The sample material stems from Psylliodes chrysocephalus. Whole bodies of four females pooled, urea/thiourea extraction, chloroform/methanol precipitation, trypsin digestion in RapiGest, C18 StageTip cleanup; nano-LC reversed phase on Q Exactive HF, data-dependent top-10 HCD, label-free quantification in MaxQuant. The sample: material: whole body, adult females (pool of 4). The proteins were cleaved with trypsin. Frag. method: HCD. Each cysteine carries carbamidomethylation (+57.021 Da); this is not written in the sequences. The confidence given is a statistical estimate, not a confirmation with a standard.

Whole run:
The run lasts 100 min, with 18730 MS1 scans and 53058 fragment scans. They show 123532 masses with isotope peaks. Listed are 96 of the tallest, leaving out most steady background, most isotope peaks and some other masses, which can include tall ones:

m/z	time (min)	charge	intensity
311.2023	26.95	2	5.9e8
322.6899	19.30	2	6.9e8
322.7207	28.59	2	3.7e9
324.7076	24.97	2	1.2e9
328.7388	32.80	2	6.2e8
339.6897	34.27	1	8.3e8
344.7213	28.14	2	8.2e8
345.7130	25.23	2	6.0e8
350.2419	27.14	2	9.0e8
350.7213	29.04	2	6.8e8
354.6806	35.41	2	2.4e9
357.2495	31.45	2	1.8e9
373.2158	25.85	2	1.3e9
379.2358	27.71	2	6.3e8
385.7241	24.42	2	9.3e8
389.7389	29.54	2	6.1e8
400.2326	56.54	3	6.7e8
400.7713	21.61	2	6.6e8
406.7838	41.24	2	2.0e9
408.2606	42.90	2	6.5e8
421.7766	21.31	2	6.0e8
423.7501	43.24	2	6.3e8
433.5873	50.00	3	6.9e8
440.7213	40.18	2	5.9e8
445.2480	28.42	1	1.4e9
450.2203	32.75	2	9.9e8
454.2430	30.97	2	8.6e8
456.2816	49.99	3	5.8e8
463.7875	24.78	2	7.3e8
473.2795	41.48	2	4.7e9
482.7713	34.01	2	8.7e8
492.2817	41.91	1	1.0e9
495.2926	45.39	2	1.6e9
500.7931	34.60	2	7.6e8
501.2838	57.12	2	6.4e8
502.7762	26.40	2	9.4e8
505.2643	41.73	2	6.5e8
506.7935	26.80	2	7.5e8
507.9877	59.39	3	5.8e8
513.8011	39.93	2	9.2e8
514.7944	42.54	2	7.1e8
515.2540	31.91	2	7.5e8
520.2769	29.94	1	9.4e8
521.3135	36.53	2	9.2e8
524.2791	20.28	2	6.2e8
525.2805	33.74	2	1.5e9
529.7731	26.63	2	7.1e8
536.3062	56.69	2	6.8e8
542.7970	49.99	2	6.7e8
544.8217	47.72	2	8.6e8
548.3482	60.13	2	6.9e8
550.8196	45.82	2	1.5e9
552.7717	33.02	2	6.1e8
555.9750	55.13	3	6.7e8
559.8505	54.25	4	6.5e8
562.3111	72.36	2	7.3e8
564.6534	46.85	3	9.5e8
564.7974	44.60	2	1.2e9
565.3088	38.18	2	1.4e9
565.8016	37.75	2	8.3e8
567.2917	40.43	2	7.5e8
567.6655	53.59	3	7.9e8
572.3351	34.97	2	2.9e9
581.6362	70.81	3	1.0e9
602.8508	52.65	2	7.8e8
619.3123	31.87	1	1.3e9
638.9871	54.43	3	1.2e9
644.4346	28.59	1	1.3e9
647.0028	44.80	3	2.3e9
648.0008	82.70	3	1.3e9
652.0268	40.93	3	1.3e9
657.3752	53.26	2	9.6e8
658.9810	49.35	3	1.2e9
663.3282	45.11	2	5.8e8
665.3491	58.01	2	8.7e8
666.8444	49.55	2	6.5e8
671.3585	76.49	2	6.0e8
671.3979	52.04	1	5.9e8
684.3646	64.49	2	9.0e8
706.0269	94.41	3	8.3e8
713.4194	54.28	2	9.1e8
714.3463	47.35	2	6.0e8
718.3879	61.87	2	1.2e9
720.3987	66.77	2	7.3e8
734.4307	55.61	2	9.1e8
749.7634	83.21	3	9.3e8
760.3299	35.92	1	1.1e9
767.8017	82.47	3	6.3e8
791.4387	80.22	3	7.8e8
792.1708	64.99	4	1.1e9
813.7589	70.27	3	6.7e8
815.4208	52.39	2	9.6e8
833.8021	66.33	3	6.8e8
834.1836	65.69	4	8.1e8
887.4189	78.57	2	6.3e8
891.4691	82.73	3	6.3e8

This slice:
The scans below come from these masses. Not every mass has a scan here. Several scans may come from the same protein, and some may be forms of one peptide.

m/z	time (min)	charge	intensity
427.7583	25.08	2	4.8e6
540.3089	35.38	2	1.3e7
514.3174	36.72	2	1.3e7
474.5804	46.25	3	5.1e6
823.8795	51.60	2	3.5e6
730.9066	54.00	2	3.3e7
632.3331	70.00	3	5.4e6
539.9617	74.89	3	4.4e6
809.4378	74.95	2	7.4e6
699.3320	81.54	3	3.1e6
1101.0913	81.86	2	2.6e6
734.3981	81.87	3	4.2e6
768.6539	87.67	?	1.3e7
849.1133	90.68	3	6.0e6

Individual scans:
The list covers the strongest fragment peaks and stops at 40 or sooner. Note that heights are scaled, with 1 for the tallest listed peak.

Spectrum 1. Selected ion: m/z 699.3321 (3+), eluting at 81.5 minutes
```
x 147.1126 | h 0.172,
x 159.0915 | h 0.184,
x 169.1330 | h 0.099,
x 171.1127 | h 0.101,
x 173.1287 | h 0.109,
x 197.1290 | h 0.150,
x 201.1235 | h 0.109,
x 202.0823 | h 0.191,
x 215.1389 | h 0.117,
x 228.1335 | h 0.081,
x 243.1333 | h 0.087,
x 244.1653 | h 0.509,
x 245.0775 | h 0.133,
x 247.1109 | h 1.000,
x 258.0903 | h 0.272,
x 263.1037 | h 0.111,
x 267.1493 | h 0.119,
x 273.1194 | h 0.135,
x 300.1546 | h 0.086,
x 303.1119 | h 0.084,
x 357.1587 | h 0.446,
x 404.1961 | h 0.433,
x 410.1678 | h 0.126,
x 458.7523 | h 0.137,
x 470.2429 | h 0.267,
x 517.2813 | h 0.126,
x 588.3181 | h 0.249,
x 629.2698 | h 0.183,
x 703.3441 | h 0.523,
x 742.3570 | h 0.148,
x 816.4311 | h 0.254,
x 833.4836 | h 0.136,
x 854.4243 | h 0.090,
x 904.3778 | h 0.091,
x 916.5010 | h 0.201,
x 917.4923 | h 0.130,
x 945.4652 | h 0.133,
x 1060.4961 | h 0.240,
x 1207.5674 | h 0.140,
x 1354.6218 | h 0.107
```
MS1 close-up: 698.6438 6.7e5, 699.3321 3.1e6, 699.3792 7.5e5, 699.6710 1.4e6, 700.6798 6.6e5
Peptide matches:
1. NSAPCVIFFDELDALCPK | confident, 99%
From: AAA+ ATPase domain-containing protein (PSYICH_LOCUS7031, A0A9P0CTB0)
Assignments: 147.1126 = y1, 244.1653 = y2, 404.1961 = y3, 517.2813 = y4, 588.3181 = y5, 703.3441 = y6, 816.4311 = y7, 945.4652 = y8, 1060.4961 = y9, 1207.5674 = y10, 202.0823 = b2, 273.1194 = b3, 629.2698 = b6, 742.3570 = b7, 215.1389 = int. EL-CO, 243.1333 = int. EL, 245.0775 = int. DE, 258.0903 = int. PC, 263.1037 = int. FD, 300.1546 = int. LDA, 357.1587 = int. PCV, 410.1678 = int. FFD, 470.2429 = int. PCVI

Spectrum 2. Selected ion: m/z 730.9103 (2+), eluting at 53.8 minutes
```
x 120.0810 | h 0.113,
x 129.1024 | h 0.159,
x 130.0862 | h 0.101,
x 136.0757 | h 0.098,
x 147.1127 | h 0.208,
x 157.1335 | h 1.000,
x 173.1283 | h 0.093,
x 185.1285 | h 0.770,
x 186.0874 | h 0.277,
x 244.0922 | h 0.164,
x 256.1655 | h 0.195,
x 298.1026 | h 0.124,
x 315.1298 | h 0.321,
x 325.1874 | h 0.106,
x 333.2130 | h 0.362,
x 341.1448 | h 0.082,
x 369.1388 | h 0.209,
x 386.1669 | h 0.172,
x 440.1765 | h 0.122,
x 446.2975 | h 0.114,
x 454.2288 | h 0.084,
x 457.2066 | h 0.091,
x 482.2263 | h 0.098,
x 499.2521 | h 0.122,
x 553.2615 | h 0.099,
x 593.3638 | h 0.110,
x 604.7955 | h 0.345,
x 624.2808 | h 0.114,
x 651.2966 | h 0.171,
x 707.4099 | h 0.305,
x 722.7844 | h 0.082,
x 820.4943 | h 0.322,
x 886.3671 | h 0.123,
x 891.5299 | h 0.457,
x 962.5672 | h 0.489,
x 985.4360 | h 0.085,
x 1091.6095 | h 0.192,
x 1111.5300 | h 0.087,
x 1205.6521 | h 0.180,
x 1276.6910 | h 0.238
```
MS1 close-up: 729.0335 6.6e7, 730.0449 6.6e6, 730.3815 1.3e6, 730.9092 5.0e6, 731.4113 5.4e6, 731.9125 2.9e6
Peptide matches:
1. AIANEAAINFISVK | confident, 99%
From: AAA+ ATPase domain-containing protein (PSYICH_LOCUS7031, A0A9P0CTB0)
Assignments: 147.1127 = y1, 333.2130 = y3, 446.2975 = y4, 593.3638 = y5, 707.4099 = y6, 820.4943 = y7, 891.5299 = y8, 962.5672 = y9, 1091.6095 = y10, 1205.6521 = y11, 1276.6910 = y12, 185.1285 = b2, 256.1655 = b3, 499.2521 = b5, 129.1024 = y1-H2O, 130.0862 = y1-NH3, 482.2263 = b5-NH3, 553.2615 = b6-NH3, 157.1335 = a2, 186.0874 = int. AN, 244.0922 = int. NE, 315.1298 = int. ANE, 386.1669 = int. ANEA, 120.0810 = Imm-F

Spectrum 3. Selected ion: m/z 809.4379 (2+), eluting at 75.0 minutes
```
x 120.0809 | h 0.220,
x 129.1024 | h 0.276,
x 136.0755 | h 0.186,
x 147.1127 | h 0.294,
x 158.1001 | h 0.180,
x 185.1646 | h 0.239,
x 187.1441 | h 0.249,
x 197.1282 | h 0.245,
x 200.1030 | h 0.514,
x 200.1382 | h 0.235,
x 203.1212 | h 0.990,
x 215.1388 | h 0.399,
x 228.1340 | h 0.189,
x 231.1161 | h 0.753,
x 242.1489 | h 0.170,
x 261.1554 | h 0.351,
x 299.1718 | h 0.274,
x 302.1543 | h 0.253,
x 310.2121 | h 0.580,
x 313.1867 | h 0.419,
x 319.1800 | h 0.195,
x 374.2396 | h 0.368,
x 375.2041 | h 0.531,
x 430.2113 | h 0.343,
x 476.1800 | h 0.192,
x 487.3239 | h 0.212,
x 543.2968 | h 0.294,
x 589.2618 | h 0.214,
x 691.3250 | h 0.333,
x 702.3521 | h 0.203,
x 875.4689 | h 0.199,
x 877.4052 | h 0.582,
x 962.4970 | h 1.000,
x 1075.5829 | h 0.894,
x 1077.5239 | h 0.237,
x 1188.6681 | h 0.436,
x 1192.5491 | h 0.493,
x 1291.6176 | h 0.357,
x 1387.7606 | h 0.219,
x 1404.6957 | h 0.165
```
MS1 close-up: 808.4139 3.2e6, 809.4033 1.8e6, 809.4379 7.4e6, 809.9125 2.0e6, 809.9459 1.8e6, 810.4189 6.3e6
Peptide matches:
1. MVAQLISCLDILNK | confident, 99%
From: AAA+ ATPase domain-containing protein (PSYICH_LOCUS7031, A0A9P0CTB0)
Assignments: 147.1127 = y1, 261.1554 = y2, 374.2396 = y3, 487.3239 = y4, 875.4689 = y7, 962.4970 = y8, 1075.5829 = y9, 1188.6681 = y10, 1387.7606 = y12, 231.1161 = b2, 302.1543 = b3, 430.2113 = b4, 543.2968 = b5, 129.1024 = y1-H2O, 203.1212 = a2, 200.1030 = int. AQ, 200.1382 = int. LN-CO, 228.1340 = int. LN, 242.1489 = int. QL, 299.1718 = int. VAQ, 313.1867 = int. AQL, 476.1800 = int. SCLD
Likely interfering peptide: LTIVDSIWGMQPMK (2+), giving 215.1388 = b2, 375.2041 = y3, 691.3250 = y6, 877.4052 = y7, 1077.5239 = y9, 1192.5491 = y10, 1291.6176 = y11, 1404.6957 = y12

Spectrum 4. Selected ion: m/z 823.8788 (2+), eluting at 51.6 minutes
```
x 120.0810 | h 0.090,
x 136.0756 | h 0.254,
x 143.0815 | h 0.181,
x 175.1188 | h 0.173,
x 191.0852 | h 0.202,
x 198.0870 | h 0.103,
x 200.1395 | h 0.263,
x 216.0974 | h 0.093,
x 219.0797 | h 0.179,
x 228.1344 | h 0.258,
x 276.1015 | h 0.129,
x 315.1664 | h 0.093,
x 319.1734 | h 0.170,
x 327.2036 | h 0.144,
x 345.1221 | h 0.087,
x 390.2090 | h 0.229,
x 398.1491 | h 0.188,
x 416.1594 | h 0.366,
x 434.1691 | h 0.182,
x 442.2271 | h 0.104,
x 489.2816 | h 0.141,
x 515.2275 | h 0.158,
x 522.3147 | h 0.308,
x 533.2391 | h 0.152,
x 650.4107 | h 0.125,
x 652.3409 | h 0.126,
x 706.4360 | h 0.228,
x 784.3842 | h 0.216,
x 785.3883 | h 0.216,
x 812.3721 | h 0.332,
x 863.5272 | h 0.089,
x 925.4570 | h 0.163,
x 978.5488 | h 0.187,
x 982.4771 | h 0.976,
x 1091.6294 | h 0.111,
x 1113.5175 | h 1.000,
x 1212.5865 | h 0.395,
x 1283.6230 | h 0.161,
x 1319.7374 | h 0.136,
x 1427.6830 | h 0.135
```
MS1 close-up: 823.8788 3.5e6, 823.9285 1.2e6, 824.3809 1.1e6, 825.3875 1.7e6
Peptide matches:
1. SMGSAVMGLCYVASGR picked at isotope +1 | confident, 99%
From: Inositol-1-monophosphatase (PSYICH_LOCUS10373, A0A9P0D358)
Assignments: 175.1188 = y1, 319.1734 = y3, 390.2090 = y4, 489.2816 = y5, 652.3409 = y6, 812.3721 = y7, 925.4570 = y8, 982.4771 = y9, 1113.5175 = y10, 1212.5865 = y11, 1283.6230 = y12, 1427.6830 = y14, 219.0797 = b2, 276.1015 = b3, 434.1691 = b5, 533.2391 = b6, 345.1221 = b4-H2O, 416.1594 = b5-H2O, 515.2275 = b6-H2O, 191.0852 = a2, 198.0870 = int. GSA-H2O, 216.0974 = int. GSA, 315.1664 = int. GSAV, 136.0756 = Imm-Y

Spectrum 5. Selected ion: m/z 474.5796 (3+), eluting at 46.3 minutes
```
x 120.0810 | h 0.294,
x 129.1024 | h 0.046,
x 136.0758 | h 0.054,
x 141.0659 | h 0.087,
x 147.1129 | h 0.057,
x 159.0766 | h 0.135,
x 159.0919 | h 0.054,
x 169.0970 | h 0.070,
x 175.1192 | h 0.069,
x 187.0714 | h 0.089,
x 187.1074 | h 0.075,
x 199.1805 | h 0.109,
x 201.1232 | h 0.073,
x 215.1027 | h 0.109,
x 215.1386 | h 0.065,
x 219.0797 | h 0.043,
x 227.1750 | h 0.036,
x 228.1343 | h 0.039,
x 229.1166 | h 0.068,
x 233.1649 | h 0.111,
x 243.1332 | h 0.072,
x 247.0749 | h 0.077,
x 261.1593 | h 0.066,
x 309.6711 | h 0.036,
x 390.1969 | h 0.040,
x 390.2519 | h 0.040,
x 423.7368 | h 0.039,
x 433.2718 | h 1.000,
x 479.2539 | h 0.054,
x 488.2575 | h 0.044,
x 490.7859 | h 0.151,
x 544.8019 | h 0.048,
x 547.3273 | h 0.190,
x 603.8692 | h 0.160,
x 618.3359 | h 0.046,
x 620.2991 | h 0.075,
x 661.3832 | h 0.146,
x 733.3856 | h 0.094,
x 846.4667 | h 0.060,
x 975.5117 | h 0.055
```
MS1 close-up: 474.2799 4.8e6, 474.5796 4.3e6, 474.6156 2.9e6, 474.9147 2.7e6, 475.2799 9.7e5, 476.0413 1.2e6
Peptide matches:
1. GEFLEILDDSRK | confident, 99%
From: SH3 domain-containing protein (PSYICH_LOCUS4618, A0A9P0G8B5)
Assignments: 147.1129 = y1, 620.2991 = y5, 733.3856 = y6, 846.4667 = y7, 423.7368 = y7++, 975.5117 = y8, 488.2575 = y8++, 544.8019 = y9++, 618.3359 = y10++, 187.0714 = b2, 129.1024 = y1-H2O, 479.2539 = y8-H2O++, 159.0766 = a2, 120.0810 = Imm-F

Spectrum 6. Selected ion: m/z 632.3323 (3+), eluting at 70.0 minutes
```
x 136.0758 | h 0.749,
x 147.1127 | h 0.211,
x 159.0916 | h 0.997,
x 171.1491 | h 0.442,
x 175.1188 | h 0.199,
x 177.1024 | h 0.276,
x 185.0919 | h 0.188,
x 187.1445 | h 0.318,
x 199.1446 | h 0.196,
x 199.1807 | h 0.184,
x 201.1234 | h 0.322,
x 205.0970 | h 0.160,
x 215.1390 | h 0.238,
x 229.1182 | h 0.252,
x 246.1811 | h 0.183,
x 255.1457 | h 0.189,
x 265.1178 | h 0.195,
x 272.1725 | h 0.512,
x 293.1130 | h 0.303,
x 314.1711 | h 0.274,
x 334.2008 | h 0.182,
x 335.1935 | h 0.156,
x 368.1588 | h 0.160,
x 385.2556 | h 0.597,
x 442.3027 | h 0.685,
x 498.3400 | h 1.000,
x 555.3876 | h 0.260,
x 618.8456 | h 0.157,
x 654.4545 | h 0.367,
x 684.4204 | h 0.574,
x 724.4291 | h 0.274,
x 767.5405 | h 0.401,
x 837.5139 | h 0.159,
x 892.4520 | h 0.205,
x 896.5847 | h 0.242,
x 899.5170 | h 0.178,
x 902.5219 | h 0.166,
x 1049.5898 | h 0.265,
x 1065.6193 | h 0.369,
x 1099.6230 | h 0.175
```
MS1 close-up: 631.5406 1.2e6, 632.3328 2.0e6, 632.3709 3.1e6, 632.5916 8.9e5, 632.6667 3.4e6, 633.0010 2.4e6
Peptide matches:
1. ETELWHSLGSAWLIPR | confident, 99%
From: SH3 domain-containing protein (PSYICH_LOCUS4618, A0A9P0G8B5)
Assignments: 175.1188 = y1, 272.1725 = y2, 385.2556 = y3, 498.3400 = y4, 684.4204 = y5, 899.5170 = y8, 1099.6230 = y10, 618.8456 = y11++, 255.1457 = y2-NH3, 334.2008 = y5-NH3++, 159.0916 = Imm-W
Likely interfering peptide: GFYELVIPVVK (2+), giving 147.1127 = y1, 205.0970 = b2, 246.1811 = y2, 368.1588 = b3, 442.3027 = y4, 555.3876 = y5, 654.4545 = y6, 767.5405 = y7, 896.5847 = y8

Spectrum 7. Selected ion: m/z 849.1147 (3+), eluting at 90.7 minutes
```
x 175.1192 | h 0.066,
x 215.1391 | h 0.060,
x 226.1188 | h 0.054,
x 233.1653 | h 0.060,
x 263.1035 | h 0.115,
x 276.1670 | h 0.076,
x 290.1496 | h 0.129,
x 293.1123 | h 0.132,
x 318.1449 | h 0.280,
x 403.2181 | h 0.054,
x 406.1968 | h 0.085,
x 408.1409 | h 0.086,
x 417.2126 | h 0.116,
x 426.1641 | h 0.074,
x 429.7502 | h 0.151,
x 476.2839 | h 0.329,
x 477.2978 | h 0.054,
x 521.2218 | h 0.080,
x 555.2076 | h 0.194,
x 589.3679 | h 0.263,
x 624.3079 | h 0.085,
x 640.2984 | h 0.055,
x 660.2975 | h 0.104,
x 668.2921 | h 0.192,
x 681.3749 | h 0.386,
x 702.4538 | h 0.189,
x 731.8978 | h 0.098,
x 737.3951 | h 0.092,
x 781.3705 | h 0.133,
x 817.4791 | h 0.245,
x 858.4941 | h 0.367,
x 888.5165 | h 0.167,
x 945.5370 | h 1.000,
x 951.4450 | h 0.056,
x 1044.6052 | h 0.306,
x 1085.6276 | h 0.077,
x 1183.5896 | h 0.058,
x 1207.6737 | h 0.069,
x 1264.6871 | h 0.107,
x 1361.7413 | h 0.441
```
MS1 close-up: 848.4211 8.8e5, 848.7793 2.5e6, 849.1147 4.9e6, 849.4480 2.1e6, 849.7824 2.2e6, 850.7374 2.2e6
Peptide matches:
1. FDYEILSTLTPGYVGADLISLTR picked at isotope +1 | confident, 99%
From: AAA+ ATPase domain-containing protein (PSYICH_LOCUS7031, A0A9P0CTB0)
Assignments: 175.1192 = y1, 276.1670 = y2, 476.2839 = y4, 589.3679 = y5, 702.4538 = y6, 817.4791 = y7, 888.5165 = y8, 945.5370 = y9, 1044.6052 = y10, 1207.6737 = y11, 1264.6871 = y12, 1361.7413 = y13, 681.3749 = y13++, 731.8978 = y14++, 263.1035 = b2, 426.1641 = b3, 555.2076 = b4, 668.2921 = b5, 781.3705 = b6, 1183.5896 = b10, 951.4450 = b8-H2O, 640.2984 = a5, 215.1391 = int. TL, 293.1123 = int. YE, 318.1449 = int. PGY, 403.2181 = int. STLT, 406.1968 = int. YEI, 408.1409 = int. DYE, 417.2126 = int. PGYV, 521.2218 = int. DYEI

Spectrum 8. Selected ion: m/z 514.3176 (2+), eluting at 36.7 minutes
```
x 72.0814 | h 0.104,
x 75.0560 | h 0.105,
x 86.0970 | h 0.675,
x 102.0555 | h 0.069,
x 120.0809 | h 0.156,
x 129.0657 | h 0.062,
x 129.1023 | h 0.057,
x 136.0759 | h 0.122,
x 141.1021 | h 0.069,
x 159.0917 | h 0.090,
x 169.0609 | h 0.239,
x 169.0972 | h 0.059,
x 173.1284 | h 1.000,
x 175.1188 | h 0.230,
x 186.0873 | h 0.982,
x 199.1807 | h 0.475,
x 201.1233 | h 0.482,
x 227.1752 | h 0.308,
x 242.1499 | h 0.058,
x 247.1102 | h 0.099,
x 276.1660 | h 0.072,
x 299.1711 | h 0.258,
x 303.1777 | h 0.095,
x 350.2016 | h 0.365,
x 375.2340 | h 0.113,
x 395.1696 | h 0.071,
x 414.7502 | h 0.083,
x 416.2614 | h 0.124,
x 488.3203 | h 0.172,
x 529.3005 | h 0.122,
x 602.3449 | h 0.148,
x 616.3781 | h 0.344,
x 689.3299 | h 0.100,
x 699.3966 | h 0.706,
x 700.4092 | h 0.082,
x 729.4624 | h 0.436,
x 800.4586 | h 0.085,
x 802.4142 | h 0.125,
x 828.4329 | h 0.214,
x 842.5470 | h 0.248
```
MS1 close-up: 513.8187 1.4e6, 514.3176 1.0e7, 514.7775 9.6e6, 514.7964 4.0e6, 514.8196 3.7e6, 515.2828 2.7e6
Peptide matches:
1. GQILQIVTR | confident, 99%
From: AAA+ ATPase domain-containing protein (PSYICH_LOCUS7031, A0A9P0CTB0)
Assignments: 175.1188 = y1, 276.1660 = y2, 375.2340 = y3, 488.3203 = y4, 616.3781 = y5, 729.4624 = y6, 842.5470 = y7, 186.0873 = b2, 299.1711 = b3, 169.0609 = b2-NH3, 199.1807 = int. IL-CO, 227.1752 = int. IL, 242.1499 = int. QI, 72.0814 = Imm-V, 86.0970 = Imm-L/I
Likely interfering peptide: SIEPWLQR (2+), giving 201.1233 = b2, 303.1777 = y2, 416.2614 = y3, 602.3449 = y4, 699.3966 = y5, 828.4329 = y6

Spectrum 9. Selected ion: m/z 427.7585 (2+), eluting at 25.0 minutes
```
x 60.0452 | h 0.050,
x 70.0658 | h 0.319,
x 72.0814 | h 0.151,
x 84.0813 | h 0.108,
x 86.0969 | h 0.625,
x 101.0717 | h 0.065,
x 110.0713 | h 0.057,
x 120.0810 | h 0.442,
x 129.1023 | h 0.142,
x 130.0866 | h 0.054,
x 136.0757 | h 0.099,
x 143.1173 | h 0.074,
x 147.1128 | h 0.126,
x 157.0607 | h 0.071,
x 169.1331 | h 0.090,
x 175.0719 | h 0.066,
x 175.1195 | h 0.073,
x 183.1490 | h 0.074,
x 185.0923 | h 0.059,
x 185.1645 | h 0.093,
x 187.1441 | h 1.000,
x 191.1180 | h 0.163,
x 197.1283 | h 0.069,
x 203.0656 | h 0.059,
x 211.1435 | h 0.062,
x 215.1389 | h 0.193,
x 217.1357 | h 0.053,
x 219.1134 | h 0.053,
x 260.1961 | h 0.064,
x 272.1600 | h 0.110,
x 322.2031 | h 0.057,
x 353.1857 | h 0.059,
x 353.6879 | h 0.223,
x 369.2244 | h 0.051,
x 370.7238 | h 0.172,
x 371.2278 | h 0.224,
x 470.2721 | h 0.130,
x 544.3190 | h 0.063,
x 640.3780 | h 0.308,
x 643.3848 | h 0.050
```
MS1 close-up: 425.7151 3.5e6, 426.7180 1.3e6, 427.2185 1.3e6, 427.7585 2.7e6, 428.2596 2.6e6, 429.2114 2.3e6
Peptide matches:
1. TIGITPPR | confident, 98%
From: AAA+ ATPase domain-containing protein (PSYICH_LOCUS7031, A0A9P0CTB0)
Assignments: 175.1195 = y1, 369.2244 = y3, 470.2721 = y4, 640.3780 = y6, 215.1389 = b2, 272.1600 = b3, 197.1283 = b2-H2O, 187.1441 = a2, 70.0658 = Imm-P, 86.0969 = Imm-L/I

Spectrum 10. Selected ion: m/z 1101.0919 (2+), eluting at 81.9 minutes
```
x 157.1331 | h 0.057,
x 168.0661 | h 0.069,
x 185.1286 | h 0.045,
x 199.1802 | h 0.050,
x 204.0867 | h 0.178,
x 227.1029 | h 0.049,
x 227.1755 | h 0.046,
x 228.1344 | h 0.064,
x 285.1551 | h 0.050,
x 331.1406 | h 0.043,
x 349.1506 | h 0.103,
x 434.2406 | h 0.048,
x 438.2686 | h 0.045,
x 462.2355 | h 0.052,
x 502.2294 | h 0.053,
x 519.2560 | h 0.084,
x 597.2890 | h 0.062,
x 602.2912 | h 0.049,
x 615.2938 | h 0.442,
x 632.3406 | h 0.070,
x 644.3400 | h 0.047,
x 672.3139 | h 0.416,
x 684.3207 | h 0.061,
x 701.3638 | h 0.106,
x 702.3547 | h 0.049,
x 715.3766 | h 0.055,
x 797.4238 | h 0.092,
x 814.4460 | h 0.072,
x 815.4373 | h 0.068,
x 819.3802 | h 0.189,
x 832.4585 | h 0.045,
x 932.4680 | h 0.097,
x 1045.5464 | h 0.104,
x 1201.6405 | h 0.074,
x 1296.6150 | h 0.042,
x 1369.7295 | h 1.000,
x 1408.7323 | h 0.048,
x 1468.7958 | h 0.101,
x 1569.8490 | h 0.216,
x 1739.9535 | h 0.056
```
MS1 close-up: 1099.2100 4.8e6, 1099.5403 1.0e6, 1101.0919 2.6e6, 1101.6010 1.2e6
Peptide matches:
1. FSNLGITVPAGVLLFGPPGCGK | confident, 99%
From: AAA+ ATPase domain-containing protein (PSYICH_LOCUS7031, A0A9P0CTB0)
Assignments: 615.2938 = y6, 672.3139 = y7, 819.3802 = y8, 932.4680 = y9, 1045.5464 = y10, 1201.6405 = y12, 1369.7295 = y14, 1468.7958 = y15, 1569.8490 = y16, 1739.9535 = y18, 349.1506 = b3, 462.2355 = b4, 519.2560 = b5, 632.3406 = b6, 832.4585 = b8, 331.1406 = b3-H2O, 502.2294 = b5-NH3, 715.3766 = b7-H2O, 814.4460 = b8-H2O, 815.4373 = b8-NH3, 434.2406 = a4, 199.1802 = int. LL-CO, 227.1755 = int. LL, 228.1344 = int. NL, 285.1551 = int. NLG, 438.2686 = int. PAGVL

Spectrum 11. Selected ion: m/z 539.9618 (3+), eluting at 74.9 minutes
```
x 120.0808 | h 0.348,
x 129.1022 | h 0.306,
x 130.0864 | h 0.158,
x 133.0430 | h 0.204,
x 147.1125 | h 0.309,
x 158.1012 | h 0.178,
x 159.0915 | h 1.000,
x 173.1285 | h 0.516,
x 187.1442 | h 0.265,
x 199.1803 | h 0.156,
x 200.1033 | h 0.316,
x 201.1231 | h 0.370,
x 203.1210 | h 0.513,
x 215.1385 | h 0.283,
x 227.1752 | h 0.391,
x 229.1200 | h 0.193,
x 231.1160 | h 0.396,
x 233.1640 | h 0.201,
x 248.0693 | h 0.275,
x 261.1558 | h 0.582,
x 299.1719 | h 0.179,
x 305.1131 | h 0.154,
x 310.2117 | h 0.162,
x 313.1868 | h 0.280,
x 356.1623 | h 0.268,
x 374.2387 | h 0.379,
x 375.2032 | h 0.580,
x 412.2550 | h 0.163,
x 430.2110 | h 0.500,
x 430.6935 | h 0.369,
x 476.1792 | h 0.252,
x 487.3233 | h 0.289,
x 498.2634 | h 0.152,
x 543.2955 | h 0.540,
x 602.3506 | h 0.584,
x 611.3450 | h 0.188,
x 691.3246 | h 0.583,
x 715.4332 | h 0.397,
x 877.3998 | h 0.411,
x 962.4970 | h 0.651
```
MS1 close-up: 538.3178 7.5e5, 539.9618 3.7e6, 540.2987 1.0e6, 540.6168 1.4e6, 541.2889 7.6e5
Same neutral mass as scan 3, at another charge and at about the same time. Recurring here: scan 3's b2, b4, b5, y1, y2, y3, y4 and y8.
Peptide matches:
1. MVAQLISCLDILNK | confident, 99%
From: AAA+ ATPase domain-containing protein (PSYICH_LOCUS7031, A0A9P0CTB0)
Assignments: 147.1125 = y1, 261.1558 = y2, 374.2387 = y3, 487.3233 = y4, 602.3506 = y5, 715.4332 = y6, 962.4970 = y8, 231.1160 = b2, 430.2110 = b4, 543.2955 = b5, 129.1022 = y1-H2O, 130.0864 = y1-NH3, 203.1210 = a2, 299.1719 = int. VAQ, 313.1868 = int. AQL, 412.2550 = int. VAQL, 476.1792 = int. SCLD, 133.0430 = Imm-C(cam)

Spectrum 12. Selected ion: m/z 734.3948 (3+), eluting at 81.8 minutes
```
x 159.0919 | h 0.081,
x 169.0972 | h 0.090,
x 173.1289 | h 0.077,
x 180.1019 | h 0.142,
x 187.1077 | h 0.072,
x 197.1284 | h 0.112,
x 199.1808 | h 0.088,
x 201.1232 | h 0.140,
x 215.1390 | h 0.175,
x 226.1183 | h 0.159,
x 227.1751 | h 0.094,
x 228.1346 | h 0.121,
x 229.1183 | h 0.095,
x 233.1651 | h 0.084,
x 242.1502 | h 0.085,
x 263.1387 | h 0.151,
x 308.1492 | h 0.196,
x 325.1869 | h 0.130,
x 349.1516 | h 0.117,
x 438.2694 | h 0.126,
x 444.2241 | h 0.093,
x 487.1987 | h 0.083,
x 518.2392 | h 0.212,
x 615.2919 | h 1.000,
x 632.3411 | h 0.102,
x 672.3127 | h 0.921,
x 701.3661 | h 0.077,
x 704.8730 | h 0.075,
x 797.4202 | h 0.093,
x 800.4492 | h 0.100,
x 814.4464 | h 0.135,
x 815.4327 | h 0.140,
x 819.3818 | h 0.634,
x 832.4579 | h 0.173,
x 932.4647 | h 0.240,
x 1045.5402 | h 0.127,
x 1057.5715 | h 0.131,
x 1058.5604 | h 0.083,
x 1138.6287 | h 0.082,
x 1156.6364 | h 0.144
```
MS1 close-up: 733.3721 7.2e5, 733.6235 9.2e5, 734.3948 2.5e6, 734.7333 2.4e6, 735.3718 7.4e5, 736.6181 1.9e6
Same neutral mass as scan 10, in a different charge state and at about the same time. Shared peaks include scan 10's b3, b6, b8, y6, y7, y8, y9 and y10.
Peptide matches:
1. FSNLGITVPAGVLLFGPPGCGK | probable, 90%
From: AAA+ ATPase domain-containing protein (PSYICH_LOCUS7031, A0A9P0CTB0)
Assignments: 518.2392 = y5, 615.2919 = y6, 308.1492 = y6++, 672.3127 = y7, 819.3818 = y8, 932.4647 = y9, 1045.5402 = y10, 349.1516 = b3, 632.3411 = b6, 832.4579 = b8, 1057.5715 = b11, 1156.6364 = b12, 187.1077 = y2-NH3, 444.2241 = b4-H2O, 814.4464 = b8-H2O, 815.4327 = b8-NH3, 1138.6287 = b12-H2O, 169.0972 = int. PA, 173.1289 = int. TV-CO, 197.1284 = int. VP, 199.1808 = int. LL-CO, 201.1232 = int. TV, 215.1390 = int. IT, 226.1183 = int. PAG, 227.1751 = int. LL, 228.1346 = int. NL, 325.1869 = int. VPAG, 438.2694 = int. PAGVL

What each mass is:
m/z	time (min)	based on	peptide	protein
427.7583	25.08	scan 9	TIGITPPR	AAA+ ATPase domain-containing protein (A0A9P0CTB0)
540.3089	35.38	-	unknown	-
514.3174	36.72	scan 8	GQILQIVTR	AAA+ ATPase domain-containing protein (A0A9P0CTB0)
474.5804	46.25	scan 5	GEFLEILDDSRK	SH3 domain-containing protein (A0A9P0G8B5)
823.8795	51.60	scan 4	SMGSAVMGLCYVASGR picked at isotope +1	Inositol-1-monophosphatase (A0A9P0D358)
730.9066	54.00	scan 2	AIANEAAINFISVK	AAA+ ATPase domain-containing protein (A0A9P0CTB0)
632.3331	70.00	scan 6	ETELWHSLGSAWLIPR	SH3 domain-containing protein (A0A9P0G8B5)
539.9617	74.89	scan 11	MVAQLISCLDILNK	AAA+ ATPase domain-containing protein (A0A9P0CTB0)
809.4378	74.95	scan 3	MVAQLISCLDILNK	AAA+ ATPase domain-containing protein (A0A9P0CTB0)
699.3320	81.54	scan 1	NSAPCVIFFDELDALCPK	AAA+ ATPase domain-containing protein (A0A9P0CTB0)
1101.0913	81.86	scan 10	FSNLGITVPAGVLLFGPPGCGK	AAA+ ATPase domain-containing protein (A0A9P0CTB0)
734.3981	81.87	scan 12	FSNLGITVPAGVLLFGPPGCGK	AAA+ ATPase domain-containing protein (A0A9P0CTB0)
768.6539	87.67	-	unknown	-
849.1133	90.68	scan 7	FDYEILSTLTPGYVGADLISLTR picked at isotope +1	AAA+ ATPase domain-containing protein (A0A9P0CTB0)

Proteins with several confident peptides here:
- Scans 1, 2, 3, 7, 8, 9, 10, 11 and 12: 7 peptides of AAA+ ATPase domain-containing protein (PSYICH_LOCUS7031, A0A9P0CTB0). These scans cover residues 221-228, 313-326, 370-378, 386-408, 601-622, 628-641 and 666-683 of its 861 residues.
- Scans 5 and 6: 2 peptides of SH3 domain-containing protein (PSYICH_LOCUS4618, A0A9P0G8B5). These scans cover residues 349-364 and 496-507 of its 755 residues.